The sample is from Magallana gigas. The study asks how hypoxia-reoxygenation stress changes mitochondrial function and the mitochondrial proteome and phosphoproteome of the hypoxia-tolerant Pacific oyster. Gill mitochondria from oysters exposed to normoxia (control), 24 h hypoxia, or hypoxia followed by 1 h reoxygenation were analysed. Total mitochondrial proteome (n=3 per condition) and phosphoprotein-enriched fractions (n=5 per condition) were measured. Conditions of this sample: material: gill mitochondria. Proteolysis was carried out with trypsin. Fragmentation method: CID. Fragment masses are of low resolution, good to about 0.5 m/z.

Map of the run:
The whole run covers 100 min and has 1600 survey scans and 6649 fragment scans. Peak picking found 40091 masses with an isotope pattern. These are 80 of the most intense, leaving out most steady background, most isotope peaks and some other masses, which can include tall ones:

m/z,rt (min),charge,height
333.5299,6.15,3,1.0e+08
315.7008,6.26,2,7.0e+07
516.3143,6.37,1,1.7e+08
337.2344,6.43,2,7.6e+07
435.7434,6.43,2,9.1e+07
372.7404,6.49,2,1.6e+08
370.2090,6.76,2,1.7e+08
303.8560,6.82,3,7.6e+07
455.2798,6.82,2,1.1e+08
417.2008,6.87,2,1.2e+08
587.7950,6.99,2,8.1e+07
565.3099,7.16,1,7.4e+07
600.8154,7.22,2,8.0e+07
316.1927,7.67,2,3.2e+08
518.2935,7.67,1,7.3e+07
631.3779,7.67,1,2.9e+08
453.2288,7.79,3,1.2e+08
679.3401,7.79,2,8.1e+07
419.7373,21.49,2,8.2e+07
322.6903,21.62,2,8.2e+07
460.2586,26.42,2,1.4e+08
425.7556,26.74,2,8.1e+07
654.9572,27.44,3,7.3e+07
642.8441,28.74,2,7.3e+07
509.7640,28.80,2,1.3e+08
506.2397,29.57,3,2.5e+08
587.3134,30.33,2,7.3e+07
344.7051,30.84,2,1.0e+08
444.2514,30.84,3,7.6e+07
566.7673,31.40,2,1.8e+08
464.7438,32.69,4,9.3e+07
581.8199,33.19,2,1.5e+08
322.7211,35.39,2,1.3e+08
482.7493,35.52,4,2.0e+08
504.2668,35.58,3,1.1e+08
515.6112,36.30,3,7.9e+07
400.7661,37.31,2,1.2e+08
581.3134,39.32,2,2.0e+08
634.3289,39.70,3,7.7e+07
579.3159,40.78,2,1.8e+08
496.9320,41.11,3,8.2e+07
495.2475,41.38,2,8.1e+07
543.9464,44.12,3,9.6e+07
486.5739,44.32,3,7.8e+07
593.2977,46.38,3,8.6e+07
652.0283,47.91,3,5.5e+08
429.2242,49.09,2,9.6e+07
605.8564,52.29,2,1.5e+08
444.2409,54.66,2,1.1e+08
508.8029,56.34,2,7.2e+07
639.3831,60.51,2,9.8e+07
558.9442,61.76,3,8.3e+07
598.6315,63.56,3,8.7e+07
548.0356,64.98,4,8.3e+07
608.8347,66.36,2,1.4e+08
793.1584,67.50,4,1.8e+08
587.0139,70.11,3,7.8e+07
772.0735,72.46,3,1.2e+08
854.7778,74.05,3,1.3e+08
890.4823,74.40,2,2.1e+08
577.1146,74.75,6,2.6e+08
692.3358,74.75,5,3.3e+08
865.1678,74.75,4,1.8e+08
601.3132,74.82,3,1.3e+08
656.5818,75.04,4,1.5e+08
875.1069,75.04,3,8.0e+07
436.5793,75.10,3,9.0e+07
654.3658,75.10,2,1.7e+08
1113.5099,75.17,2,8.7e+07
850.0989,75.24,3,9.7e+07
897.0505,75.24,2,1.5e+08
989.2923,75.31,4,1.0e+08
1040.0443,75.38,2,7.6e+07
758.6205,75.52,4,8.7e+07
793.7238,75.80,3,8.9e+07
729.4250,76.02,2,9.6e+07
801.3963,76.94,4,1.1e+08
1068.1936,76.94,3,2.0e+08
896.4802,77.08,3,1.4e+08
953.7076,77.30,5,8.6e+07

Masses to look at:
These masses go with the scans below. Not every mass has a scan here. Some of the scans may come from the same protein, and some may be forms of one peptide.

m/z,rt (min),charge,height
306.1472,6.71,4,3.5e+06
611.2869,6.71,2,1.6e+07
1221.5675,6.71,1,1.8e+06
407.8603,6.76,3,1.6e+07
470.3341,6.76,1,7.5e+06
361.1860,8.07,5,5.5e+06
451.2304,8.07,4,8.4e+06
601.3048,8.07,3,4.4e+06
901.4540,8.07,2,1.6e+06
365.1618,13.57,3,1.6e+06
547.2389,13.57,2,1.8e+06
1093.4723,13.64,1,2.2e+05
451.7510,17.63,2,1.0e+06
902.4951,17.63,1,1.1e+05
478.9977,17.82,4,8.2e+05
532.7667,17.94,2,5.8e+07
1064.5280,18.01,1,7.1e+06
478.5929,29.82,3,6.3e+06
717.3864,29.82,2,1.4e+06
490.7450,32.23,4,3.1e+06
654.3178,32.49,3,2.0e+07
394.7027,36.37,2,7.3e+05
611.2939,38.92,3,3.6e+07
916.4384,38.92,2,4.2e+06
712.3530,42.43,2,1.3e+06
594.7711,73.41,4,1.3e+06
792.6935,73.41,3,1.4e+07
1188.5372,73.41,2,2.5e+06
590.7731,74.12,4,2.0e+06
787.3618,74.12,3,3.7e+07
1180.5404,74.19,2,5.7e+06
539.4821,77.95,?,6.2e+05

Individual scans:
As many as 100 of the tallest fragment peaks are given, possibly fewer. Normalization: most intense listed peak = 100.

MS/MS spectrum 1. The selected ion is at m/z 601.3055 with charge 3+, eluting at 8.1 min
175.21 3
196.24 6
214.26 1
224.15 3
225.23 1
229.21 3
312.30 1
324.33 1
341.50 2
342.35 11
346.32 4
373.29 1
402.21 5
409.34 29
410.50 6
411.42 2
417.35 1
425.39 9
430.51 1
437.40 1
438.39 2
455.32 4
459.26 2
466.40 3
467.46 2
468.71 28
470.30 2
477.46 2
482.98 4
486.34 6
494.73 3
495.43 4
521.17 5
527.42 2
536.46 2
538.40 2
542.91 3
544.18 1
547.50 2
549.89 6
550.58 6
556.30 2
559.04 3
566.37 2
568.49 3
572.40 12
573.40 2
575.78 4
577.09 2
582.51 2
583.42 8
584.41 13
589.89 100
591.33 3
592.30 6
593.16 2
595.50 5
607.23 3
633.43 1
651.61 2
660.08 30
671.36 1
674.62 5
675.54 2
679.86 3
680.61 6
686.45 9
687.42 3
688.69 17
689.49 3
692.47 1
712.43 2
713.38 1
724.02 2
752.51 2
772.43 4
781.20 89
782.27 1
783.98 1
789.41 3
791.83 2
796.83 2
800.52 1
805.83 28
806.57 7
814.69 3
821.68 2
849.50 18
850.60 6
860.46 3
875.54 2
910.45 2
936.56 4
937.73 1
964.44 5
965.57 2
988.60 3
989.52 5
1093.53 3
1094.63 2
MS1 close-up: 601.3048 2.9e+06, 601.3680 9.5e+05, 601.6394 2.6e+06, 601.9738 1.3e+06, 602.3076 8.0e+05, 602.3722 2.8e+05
Rank 1: QIGGKPKEDYNYPHR
Match probability: 0.99
From: Uncharacterized protein yfeX (CGI_10018053, K1RBF6, Magallana gigas)
Fragment annotation:
ion	m/z
y1	175.21
y3	409.34
y3 isotope	410.50
y6^2	425.39
b5-18	466.40
b9-18^2 or b9-17^2	468.71
y4	572.40
y4 isotope	573.40
y10^2	660.08
y5	686.45
y5 isotope	687.42
b12-18^2	688.69
y12^2	752.51
y13^2	781.20
b14-18^2 or b14-17^2	805.83
b14^2	814.69
y6	849.50
y6 isotope	850.60
y7	964.44
y7 isotope	965.57
y8	1093.53
y8 isotope	1094.63

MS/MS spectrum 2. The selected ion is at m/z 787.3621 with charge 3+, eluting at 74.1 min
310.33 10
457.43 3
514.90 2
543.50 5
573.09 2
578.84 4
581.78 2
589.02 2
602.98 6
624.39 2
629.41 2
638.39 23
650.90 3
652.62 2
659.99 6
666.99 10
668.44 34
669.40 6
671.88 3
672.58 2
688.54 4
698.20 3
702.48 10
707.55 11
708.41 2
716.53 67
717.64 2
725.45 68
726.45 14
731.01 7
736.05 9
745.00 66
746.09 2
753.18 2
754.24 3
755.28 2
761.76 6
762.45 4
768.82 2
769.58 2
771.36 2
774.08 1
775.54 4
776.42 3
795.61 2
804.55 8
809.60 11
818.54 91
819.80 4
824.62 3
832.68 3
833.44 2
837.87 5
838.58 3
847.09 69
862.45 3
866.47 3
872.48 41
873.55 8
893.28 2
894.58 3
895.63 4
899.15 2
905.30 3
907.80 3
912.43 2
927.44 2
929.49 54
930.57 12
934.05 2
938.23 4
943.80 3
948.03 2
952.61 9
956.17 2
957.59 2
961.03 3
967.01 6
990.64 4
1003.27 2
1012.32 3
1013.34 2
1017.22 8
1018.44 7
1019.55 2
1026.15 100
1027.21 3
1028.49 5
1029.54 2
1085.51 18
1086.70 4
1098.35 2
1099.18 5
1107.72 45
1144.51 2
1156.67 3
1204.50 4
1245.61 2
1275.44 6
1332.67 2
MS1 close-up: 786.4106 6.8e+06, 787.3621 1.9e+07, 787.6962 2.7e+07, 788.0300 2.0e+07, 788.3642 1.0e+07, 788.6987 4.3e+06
Rank 1: MRDEEDEIWAGVGFGPNFYK
Match probability: 0.99
From: Uncharacterized protein yfeX (CGI_10018053, K1RBF6, Magallana gigas)
Fragment annotation:
ion	m/z
y2	310.33
y3	457.43
y10^2	543.50
y11^2	578.84
b10^2	638.39
b11^2	666.99
y5	668.44
y5 isotope	669.40
y12^2	671.88
b12-18^2	707.55
b12^2	716.53
y6	725.45
y6 isotope	726.45
b13-18^2	736.05
b13^2	745.00
b14-18^2	809.60
b14^2	818.54
b15^2	847.09
y7	872.48
y7 isotope	873.55
b16^2	895.63
b7	905.30
y8	929.49
y8 isotope	930.57
b17^2	952.61
b18^2	1026.15
y10	1085.51
y10 isotope	1086.70
b19^2	1107.72
y11	1156.67
b9	1204.50

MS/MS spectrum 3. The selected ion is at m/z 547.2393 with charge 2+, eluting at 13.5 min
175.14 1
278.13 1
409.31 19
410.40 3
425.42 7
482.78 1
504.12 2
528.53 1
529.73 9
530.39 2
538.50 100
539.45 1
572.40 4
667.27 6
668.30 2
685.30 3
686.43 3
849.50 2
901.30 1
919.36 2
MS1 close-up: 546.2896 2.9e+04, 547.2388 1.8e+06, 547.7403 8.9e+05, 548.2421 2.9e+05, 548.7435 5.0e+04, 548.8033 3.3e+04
Against scan 1, this peptide measures about 708.43 Da lighter. Recurring here: that scan's y1, y3, y4, y6 and y6^2.
Rank 1: EDYNYPHR
Match probability: 0.99
From: Uncharacterized protein yfeX (CGI_10018053, K1RBF6, Magallana gigas)
Fragment annotation:
ion	m/z
y1	175.14
y3	409.31
y3 isotope	410.40
y6^2	425.42
b4-18	504.12
p-18^2	538.50
y4	572.40
b5-18	667.27
b5	685.30
y6	849.50
b7	919.36

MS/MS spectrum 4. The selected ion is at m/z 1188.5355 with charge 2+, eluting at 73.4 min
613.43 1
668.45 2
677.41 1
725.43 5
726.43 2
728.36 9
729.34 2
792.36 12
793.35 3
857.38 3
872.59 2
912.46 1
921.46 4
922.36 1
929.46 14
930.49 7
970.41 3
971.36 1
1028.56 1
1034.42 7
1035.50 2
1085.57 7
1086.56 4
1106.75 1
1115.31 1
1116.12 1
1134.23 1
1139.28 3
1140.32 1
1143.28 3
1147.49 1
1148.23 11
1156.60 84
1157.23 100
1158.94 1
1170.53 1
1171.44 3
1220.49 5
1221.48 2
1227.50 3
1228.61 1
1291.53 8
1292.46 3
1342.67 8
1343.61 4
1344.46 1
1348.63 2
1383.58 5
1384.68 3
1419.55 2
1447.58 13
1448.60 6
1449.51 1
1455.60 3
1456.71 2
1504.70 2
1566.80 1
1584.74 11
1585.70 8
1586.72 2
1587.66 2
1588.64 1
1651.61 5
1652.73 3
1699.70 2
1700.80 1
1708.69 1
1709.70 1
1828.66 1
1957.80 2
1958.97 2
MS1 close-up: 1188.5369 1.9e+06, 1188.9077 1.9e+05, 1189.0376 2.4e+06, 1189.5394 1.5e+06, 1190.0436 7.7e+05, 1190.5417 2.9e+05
Compared with scan 2, this peptide measures about 15.99 Da heavier. Shared peaks include scan 2's y6, y8, y10 and y11. Moved by the same mass: that scan's b7 to 921.46, b9 to 1220.49.
Rank 1: M[Oxidation]RDEEDEIWAGVGFGPNFYK
Match probability: 0.99
From: Uncharacterized protein yfeX (CGI_10018053, K1RBF6, Magallana gigas)
Fragment annotation:
ion	m/z
y6	725.43
y6 isotope	726.43
y13^2	728.36
b6	792.36
b6 isotope	793.35
b7	921.46
b7 isotope	922.36
y8	929.46
y8 isotope	930.49
y9	1028.56
b8	1034.42
b8 isotope	1035.50
y10	1085.57
y10 isotope	1086.56
y11	1156.60
b9	1220.49
b9 isotope	1221.48
b10	1291.53
b10 isotope	1292.46
y12	1342.67
y12 isotope	1343.61
b12	1447.58
b12 isotope	1448.60
y13	1455.60
y13 isotope	1456.71
b13	1504.70
y14	1584.74
y14 isotope	1585.70
b14	1651.61
b14 isotope	1652.73
y15	1699.70
y15 isotope	1700.80
b15	1708.69
b15 isotope	1709.70

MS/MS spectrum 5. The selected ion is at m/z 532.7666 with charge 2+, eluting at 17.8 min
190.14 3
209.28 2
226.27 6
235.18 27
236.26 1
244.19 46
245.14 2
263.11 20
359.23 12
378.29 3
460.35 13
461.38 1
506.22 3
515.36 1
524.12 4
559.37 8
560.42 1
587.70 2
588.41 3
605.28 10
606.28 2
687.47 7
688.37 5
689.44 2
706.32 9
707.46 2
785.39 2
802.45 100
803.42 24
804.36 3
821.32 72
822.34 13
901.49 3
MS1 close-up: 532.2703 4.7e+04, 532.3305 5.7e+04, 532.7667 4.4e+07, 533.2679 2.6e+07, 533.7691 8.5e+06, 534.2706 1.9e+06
Rank 1: YVDQVTDPK
Match probability: 0.99
From: Uncharacterized protein yfeX (CGI_10018053, K1RBF6, Magallana gigas)
Fragment annotation:
ion	m/z
y2-18	226.27
a2	235.18
y2	244.19
b2	263.11
y3	359.23
b3	378.29
y4	460.35
y4 isotope	461.38
b4	506.22
y5	559.37
y5 isotope	560.42
b5-17	588.41
b5	605.28
b5 isotope	606.28
y6	687.47
b6	706.32
b6 isotope	707.46
y7-17	785.39
y7	802.45
b7	821.32
b7 isotope	822.34

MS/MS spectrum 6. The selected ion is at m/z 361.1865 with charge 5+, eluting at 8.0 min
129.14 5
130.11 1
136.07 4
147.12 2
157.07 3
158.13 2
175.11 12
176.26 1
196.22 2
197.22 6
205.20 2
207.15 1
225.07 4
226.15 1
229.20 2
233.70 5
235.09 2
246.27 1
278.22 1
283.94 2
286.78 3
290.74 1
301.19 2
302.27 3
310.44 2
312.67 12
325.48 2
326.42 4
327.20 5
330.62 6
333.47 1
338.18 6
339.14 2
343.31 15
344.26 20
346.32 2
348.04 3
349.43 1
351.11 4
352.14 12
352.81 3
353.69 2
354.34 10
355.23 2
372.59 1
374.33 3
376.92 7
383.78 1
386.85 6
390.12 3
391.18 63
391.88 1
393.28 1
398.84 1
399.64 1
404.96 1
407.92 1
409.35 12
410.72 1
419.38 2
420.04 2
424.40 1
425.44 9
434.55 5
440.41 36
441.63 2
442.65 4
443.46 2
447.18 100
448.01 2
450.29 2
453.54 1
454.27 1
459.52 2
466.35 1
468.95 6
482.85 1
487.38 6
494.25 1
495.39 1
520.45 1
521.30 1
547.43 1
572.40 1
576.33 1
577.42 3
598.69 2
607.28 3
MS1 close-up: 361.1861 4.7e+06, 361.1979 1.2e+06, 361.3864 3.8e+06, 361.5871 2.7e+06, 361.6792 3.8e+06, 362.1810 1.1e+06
Same neutral mass as scan 1, at another charge and at about the same time. The peaks in common include scan 1's y1, y3 and y6^2.
Rank 1: QIGGKPKEDYNYPHR
Match probability: 0.99
From: Uncharacterized protein yfeX (CGI_10018053, K1RBF6, Magallana gigas)
Fragment annotation:
ion	m/z
immonium Y	136.07
y1	175.11
y3-18	391.18
y3	409.35
y6^2	425.44
y10^3	440.41

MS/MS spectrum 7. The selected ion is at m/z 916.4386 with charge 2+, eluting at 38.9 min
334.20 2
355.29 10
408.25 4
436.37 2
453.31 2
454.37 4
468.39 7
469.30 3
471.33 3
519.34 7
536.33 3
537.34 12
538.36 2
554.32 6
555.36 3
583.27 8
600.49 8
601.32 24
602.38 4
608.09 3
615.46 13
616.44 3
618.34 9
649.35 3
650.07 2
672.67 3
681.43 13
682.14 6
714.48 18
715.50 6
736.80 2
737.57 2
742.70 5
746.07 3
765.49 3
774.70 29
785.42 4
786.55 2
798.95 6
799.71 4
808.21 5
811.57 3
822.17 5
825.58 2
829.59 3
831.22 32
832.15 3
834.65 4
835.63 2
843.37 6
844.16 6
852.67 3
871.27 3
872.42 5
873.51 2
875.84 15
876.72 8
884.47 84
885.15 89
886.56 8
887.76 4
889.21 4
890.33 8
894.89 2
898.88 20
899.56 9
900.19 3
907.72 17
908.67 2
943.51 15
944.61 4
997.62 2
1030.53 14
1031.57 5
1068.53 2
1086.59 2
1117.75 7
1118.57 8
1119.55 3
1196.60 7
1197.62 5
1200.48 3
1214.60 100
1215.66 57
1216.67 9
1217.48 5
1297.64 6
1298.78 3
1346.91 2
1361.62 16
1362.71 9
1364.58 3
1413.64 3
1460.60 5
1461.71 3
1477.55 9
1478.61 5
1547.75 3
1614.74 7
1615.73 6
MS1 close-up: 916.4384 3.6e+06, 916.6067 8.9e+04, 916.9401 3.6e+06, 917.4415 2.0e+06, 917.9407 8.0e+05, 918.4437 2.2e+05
Rank 1: GNLGEM[Oxidation]PSSGGDVFIHAK
Match probability: 0.99
From: Uncharacterized protein yfeX (CGI_10018053, K1RBF6, Magallana gigas)
Fragment annotation:
ion	m/z
y3	355.29
b5-18	453.31
y4	468.39
y4 isotope	469.30
b5	471.33
b6-17	601.32
b6-17 isotope	602.38
y5	615.46
y5 isotope	616.44
b6	618.34
y13^2	681.43
y6	714.48
y15^2	774.70
b8-17	785.42
b8-17 isotope	786.55
y7-18	811.57
y7	829.59
y16^2	831.22
b9-17	872.42
b9-17 isotope	873.51
y8	886.56
y8 isotope	887.76
p-18^2	907.72
y9	943.51
y9 isotope	944.61
y10	1030.53
y10 isotope	1031.57
b12	1118.57
b12 isotope	1119.55
y12-18	1196.60
b13-17	1200.48
y12	1214.60
y12 isotope	1215.66
y13	1361.62
y13 isotope	1362.71
b14	1364.58
b15-17	1460.60
b15-17 isotope	1461.71
b15	1477.55
b15 isotope	1478.61
y15	1547.75
b16	1614.74
b16 isotope	1615.73

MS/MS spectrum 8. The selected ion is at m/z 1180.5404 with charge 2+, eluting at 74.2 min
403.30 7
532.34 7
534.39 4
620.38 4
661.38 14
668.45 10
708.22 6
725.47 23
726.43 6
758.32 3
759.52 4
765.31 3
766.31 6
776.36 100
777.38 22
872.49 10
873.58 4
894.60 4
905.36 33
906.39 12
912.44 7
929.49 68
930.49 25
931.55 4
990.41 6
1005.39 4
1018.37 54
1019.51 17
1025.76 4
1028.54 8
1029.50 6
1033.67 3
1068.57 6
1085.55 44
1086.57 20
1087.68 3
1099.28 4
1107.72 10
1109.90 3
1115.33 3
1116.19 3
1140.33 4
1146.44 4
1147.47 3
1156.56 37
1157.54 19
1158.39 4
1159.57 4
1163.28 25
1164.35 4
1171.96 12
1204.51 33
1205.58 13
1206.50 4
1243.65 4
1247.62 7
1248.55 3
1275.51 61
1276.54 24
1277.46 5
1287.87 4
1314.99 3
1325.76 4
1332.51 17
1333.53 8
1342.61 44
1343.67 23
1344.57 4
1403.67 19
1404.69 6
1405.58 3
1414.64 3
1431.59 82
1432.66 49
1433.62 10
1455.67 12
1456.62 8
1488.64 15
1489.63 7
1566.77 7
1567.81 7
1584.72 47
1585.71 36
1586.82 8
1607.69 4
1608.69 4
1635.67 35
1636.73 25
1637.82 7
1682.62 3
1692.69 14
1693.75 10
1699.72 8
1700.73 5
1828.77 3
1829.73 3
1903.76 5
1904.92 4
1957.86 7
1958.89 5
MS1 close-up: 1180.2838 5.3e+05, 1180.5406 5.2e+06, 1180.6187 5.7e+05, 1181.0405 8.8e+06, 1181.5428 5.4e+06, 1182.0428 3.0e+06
Same neutral mass as scan 2, at another charge and at about the same time. Shared peaks include scan 2's b9, b19^2, y5, y6, y7, y8, y10 and y11.
Rank 1: MRDEEDEIWAGVGFGPNFYK
Match probability: 0.99
From: Uncharacterized protein yfeX (CGI_10018053, K1RBF6, Magallana gigas)
Fragment annotation:
ion	m/z
b3	403.30
b4	532.34
b5	661.38
y5	668.45
y6-17	708.22
y6	725.47
y6 isotope	726.43
b6-18	758.32
b6	776.36
b6 isotope	777.38
y7	872.49
y7 isotope	873.58
b7	905.36
b7 isotope	906.39
y8-17	912.44
y8	929.49
y8 isotope	930.49
a8	990.41
b8	1018.37
b8 isotope	1019.51
y9	1028.54
y9 isotope	1029.50
y10-17	1068.57
y10	1085.55
y10 isotope	1086.57
b19^2	1107.72
y11	1156.56
y11 isotope	1157.54
b9	1204.51
b9 isotope	1205.58
b10	1275.51
b10 isotope	1276.54
b11	1332.51
b11 isotope	1333.53
y12	1342.61
y12 isotope	1343.67
a12	1403.67
b12-17	1414.64
b12	1431.59
b12 isotope	1432.66
y13	1455.67
y13 isotope	1456.62
b13	1488.64
b13 isotope	1489.63
y14-18	1566.77
y14-17	1567.81
y14	1584.72
y14 isotope	1585.71
a14	1607.69
b14	1635.67
b14 isotope	1636.73
b15	1692.69
b15 isotope	1693.75
y15	1699.72
y15 isotope	1700.73
y16	1828.77
y16 isotope	1829.73
b17	1903.76
b17 isotope	1904.92
y17	1957.86
y17 isotope	1958.89

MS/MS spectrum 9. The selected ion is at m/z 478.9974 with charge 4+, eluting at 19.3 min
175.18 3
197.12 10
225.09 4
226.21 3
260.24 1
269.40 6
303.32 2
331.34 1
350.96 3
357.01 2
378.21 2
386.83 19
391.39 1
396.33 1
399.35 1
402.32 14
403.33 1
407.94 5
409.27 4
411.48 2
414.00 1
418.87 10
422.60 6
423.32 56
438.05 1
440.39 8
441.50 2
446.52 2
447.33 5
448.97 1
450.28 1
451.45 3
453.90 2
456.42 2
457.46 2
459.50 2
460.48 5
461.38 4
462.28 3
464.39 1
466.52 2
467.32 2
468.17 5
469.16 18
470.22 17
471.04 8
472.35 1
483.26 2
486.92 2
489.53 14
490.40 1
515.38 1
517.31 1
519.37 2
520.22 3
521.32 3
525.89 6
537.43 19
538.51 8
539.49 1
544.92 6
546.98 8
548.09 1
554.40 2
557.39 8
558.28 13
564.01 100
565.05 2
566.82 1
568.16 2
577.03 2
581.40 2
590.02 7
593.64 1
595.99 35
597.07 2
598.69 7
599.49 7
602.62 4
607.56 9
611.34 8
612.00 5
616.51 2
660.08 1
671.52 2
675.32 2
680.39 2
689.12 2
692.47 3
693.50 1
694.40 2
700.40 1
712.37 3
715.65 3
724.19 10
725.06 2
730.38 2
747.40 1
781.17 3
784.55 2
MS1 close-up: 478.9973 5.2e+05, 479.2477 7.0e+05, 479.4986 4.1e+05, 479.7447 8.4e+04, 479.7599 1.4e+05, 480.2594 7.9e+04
Rank 1: [Gln->pyro-Glu]-QIGGKPKEDYNYPHRK
Match probability: 0.99
From: Uncharacterized protein yfeX (CGI_10018053, K1RBF6, Magallana gigas)
Fragment annotation:
ion	m/z
a2	197.12
y3-17	423.32
y3	440.39
y3 isotope	441.50
b5	467.32
b9^2	469.16
y7^2	489.53
y4	537.43
y4 isotope	538.51
y8^2	546.98
y14^3	564.01
b11^2	607.56
b7	692.47
b7 isotope	693.50
y11^2	724.19

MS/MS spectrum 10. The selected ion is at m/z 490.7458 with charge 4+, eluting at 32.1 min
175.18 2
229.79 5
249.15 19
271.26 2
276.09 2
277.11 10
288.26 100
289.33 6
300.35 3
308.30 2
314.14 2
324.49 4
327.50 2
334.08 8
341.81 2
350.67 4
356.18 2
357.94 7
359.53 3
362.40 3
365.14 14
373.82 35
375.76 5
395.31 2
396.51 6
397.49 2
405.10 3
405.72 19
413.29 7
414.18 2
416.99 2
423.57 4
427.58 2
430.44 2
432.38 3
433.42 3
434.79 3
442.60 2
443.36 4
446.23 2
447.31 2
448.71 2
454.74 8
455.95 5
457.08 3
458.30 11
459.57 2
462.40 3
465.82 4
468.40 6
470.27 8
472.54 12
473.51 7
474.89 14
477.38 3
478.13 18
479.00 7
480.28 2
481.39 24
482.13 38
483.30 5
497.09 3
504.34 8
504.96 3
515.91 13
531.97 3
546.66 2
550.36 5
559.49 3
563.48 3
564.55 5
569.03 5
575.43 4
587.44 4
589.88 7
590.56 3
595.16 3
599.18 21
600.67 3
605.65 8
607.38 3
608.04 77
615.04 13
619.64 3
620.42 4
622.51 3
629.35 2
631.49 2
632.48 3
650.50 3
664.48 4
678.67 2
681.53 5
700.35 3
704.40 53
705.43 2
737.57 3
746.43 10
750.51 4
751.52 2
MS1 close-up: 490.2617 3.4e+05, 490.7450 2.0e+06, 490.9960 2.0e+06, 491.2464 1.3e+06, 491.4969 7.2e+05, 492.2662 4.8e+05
Rank 1: KGNLGEM[Oxidation]PSSGGDVFIHAK
Match probability: 0.99
From: Uncharacterized protein yfeX (CGI_10018053, K1RBF6, Magallana gigas)
Fragment annotation:
ion	m/z
b7^2	373.82
y12^3	405.72
b4	413.29
b4 isotope	414.18
y13^3	454.74
b5	470.27
y9^2	472.54
y10^2	515.91
y12^2	608.04
b7	746.43

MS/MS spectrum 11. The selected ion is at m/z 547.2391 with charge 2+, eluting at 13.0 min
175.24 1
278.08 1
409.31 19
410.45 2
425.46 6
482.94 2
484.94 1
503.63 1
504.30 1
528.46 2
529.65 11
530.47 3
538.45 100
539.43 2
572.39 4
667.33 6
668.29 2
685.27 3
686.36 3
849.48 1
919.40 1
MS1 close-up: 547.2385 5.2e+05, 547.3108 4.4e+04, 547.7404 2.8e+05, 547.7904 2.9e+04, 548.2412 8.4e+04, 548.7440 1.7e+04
Same precursor as scan 3. The peaks in common include that scan's b5, b7, y1, y3, y4, y6 and y6^2.
Rank 1: EDYNYPHR
Match probability: 0.99
From: Uncharacterized protein yfeX (CGI_10018053, K1RBF6, Magallana gigas)
Fragment annotation:
ion	m/z
y1	175.24
y3	409.31
y3 isotope	410.45
y6^2	425.46
y7^2	482.94
b4-18	504.30
p-18^2	538.45
y4	572.39
b5-18	667.33
b5	685.27
y6	849.48
b7	919.40

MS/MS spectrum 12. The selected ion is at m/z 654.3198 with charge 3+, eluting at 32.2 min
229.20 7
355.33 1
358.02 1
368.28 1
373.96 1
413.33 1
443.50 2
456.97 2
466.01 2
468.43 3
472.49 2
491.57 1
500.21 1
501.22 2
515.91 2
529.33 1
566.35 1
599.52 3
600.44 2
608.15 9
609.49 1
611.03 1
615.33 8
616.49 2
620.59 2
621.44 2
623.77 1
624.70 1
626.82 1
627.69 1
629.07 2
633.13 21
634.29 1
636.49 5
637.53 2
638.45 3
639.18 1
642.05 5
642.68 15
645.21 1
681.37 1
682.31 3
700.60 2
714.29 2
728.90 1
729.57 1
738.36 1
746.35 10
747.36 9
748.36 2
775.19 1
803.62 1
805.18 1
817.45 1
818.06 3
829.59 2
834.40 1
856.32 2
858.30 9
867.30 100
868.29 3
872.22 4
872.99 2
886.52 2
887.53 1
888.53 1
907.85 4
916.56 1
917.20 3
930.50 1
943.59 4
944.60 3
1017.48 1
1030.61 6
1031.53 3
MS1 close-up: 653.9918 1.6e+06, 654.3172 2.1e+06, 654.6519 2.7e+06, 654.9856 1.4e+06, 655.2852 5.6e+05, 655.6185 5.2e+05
Rank 1: KGN[Deamidated]LGEM[Oxidation]PSSGGDVFIHAK
Match probability: 0.30
From: Uncharacterized protein yfeX (CGI_10018053, K1RBF6, Magallana gigas), if the peptide is right
Fragment annotation:
ion	m/z
y4	468.43
y9^2	472.49
y10^2	515.91
y12^2	608.15
y14^2	746.35
y18^2	917.20
y9	943.59
y9 isotope	944.60
y10	1030.61
y10 isotope	1031.53

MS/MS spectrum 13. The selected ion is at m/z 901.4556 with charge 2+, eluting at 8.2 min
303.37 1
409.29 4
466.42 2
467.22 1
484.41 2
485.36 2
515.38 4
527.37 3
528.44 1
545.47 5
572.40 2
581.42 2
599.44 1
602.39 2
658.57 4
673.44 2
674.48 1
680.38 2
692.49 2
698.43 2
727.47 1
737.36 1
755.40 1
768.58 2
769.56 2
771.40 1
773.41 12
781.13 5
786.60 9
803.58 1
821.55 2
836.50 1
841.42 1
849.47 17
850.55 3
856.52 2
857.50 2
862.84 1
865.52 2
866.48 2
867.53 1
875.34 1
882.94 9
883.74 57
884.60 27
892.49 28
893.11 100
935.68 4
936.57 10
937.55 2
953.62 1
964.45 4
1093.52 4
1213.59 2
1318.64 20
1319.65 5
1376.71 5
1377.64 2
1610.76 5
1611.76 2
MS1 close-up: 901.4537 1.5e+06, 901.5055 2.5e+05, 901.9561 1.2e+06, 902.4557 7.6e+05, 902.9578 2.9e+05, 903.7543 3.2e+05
Same neutral mass as scan 1, at another charge and at about the same time. Shared peaks include that scan's y3, y4, y6, y7, y8 and y13^2.
Rank 1: QIGGKPKEDYNYPHR
Match probability: 0.99
From: Uncharacterized protein yfeX (CGI_10018053, K1RBF6, Magallana gigas)
Fragment annotation:
ion	m/z
y3	409.29
y4	572.40
y13^2	781.13
b8-17	821.55
y6	849.47
y6 isotope	850.55
p-18^2	892.49
b9-18	935.68
b9-17	936.57
b9-17 isotope	937.55
y7	964.45
y8	1093.52
y10	1318.64
y10 isotope	1319.65
b12-17	1376.71
b12-17 isotope	1377.64
b14-17	1610.76
b14-17 isotope	1611.76

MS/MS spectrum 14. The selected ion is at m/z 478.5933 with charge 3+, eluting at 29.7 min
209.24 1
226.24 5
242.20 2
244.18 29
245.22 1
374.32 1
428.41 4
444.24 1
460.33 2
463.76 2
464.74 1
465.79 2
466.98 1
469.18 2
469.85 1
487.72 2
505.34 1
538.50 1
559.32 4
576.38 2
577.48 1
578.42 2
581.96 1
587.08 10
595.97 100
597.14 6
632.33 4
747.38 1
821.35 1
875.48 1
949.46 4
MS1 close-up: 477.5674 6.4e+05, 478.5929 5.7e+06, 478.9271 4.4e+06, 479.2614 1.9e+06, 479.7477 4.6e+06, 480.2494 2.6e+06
Compared with scan 5, the neutral mass is about 369.24 Da heavier. The peaks in common include scan 5's y2, y4 and y5. Shifted by that mass: scan 5's b2 to 632.33 (b5 here), b3 to 747.38 (b6 here), b4 to 875.48 (b7 here).
Rank 1: LQKYVDQVTDPK
Match probability: 0.99
From: Uncharacterized protein yfeX (CGI_10018053, K1RBF6, Magallana gigas)
Fragment annotation:
ion	m/z
y2-18	226.24
b2	242.20
y2	244.18
y4	460.33
b8^2	487.72
y5	559.32
b10-18^2	587.08
b10^2	595.97
b5	632.33
b6	747.38
b7	875.48

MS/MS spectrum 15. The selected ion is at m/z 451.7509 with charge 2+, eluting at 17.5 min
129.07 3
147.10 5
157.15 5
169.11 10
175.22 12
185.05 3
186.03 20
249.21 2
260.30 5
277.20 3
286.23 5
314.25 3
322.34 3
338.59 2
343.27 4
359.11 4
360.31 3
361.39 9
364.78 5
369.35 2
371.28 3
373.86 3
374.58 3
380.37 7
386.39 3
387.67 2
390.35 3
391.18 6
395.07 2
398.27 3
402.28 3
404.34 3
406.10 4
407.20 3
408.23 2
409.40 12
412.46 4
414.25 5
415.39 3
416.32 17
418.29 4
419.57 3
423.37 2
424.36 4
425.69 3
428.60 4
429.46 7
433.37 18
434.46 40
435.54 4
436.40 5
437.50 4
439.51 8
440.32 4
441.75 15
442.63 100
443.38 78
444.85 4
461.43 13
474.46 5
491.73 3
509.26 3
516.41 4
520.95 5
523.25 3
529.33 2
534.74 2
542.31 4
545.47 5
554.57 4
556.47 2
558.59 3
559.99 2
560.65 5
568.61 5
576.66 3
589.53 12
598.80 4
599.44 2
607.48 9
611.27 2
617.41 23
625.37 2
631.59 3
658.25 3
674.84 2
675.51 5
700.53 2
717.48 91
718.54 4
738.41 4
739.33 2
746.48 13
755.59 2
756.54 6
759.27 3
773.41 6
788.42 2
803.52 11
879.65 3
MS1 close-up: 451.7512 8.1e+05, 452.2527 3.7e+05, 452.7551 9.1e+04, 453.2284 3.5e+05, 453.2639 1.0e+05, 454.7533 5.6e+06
Rank 1: VGEGVSNLK
Match probability: 0.99
From: Sorbitol dehydrogenase (A0A8W8HWZ0, Magallana gigas)
Fragment annotation:
ion	m/z
b2	157.15
y2	260.30
b3	286.23
b4	343.27
b5-18	424.36
p-18^2	442.63
y4	461.43
b6	529.33
y6-18	599.44
y6	617.41
b7-18	625.37
y7	746.48
b8	756.54
y8	803.52

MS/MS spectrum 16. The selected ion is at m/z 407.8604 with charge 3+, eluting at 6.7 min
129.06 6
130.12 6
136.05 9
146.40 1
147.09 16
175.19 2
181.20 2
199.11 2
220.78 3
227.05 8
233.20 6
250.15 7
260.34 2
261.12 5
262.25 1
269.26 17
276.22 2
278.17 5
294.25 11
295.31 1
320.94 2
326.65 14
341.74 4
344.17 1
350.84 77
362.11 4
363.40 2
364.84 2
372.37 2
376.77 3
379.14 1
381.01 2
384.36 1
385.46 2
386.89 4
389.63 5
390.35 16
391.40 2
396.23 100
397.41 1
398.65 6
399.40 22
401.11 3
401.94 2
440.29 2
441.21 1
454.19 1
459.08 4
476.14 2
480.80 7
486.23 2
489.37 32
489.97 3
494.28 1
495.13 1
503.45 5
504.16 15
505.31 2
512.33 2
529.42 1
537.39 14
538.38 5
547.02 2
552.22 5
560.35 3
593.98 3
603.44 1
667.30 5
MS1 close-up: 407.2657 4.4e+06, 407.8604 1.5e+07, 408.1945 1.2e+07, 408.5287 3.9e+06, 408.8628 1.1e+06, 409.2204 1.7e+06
Rank 1: EDYNYPHRK
Match probability: 0.99
From: Uncharacterized protein yfeX (CGI_10018053, K1RBF6, Magallana gigas)
Fragment annotation:
ion	m/z
y1-17	130.12
immonium Y	136.05
y1	147.09
b2-18	227.05
y4^2	269.26
y7^3	326.65
y5^2	350.84
y7^2	489.37
b4-18	504.16
b4-18 isotope	505.31
y4	537.39

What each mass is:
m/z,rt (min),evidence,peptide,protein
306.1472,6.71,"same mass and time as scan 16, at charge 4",EDYNYPHRK,Uncharacterized protein yfeX (K1RBF6)
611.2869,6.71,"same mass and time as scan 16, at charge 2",EDYNYPHRK,Uncharacterized protein yfeX (K1RBF6)
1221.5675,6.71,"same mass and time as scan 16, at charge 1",EDYNYPHRK,Uncharacterized protein yfeX (K1RBF6)
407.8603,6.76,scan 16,EDYNYPHRK,Uncharacterized protein yfeX (K1RBF6)
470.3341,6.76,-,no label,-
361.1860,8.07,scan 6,QIGGKPKEDYNYPHR,Uncharacterized protein yfeX (K1RBF6)
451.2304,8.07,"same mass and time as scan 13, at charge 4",QIGGKPKEDYNYPHR,Uncharacterized protein yfeX (K1RBF6)
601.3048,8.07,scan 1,QIGGKPKEDYNYPHR,Uncharacterized protein yfeX (K1RBF6)
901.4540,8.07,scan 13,QIGGKPKEDYNYPHR,Uncharacterized protein yfeX (K1RBF6)
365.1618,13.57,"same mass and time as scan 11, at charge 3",EDYNYPHR,Uncharacterized protein yfeX (K1RBF6)
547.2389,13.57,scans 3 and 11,EDYNYPHR,Uncharacterized protein yfeX (K1RBF6)
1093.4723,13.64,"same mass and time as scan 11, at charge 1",EDYNYPHR,Uncharacterized protein yfeX (K1RBF6)
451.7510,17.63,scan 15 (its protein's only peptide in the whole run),VGEGVSNLK,Sorbitol dehydrogenase (A0A8W8HWZ0) (rests on one peptide)
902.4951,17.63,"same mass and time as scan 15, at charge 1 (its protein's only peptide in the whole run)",VGEGVSNLK,Sorbitol dehydrogenase (A0A8W8HWZ0) (rests on one peptide)
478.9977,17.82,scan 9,[Gln->pyro-Glu]-QIGGKPKEDYNYPHRK,Uncharacterized protein yfeX (K1RBF6)
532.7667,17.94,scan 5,YVDQVTDPK,Uncharacterized protein yfeX (K1RBF6)
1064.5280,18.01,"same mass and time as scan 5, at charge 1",YVDQVTDPK,Uncharacterized protein yfeX (K1RBF6)
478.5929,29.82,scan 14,LQKYVDQVTDPK,Uncharacterized protein yfeX (K1RBF6)
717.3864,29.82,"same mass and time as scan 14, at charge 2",LQKYVDQVTDPK,Uncharacterized protein yfeX (K1RBF6)
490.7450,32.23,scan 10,KGNLGEM[Oxidation]PSSGGDVFIHAK,Uncharacterized protein yfeX (K1RBF6)
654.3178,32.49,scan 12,KGN[Deamidated]LGEM[Oxidation]PSSGGDVFIHAK (only a guess),"Uncharacterized protein yfeX (K1RBF6), if the peptide is right"
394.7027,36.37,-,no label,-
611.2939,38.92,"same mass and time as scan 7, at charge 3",GNLGEM[Oxidation]PSSGGDVFIHAK,Uncharacterized protein yfeX (K1RBF6)
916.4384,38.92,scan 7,GNLGEM[Oxidation]PSSGGDVFIHAK,Uncharacterized protein yfeX (K1RBF6)
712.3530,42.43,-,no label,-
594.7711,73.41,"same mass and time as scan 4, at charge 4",M[Oxidation]RDEEDEIWAGVGFGPNFYK,Uncharacterized protein yfeX (K1RBF6)
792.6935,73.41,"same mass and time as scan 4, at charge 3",M[Oxidation]RDEEDEIWAGVGFGPNFYK,Uncharacterized protein yfeX (K1RBF6)
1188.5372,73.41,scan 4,M[Oxidation]RDEEDEIWAGVGFGPNFYK,Uncharacterized protein yfeX (K1RBF6)
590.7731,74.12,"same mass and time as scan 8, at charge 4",MRDEEDEIWAGVGFGPNFYK,Uncharacterized protein yfeX (K1RBF6)
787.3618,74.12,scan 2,MRDEEDEIWAGVGFGPNFYK,Uncharacterized protein yfeX (K1RBF6)
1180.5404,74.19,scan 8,MRDEEDEIWAGVGFGPNFYK,Uncharacterized protein yfeX (K1RBF6)
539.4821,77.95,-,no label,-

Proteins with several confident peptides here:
- Scans 1, 2, 3, 4, 5, 6, 7, 8, 9, 10, 11, 13, 14 and 16: 9 peptides of Uncharacterized protein yfeX (CGI_10018053, K1RBF6, Magallana gigas). These scans cover residues 56-121 of its 354 residues. Scan 12 may belong here too.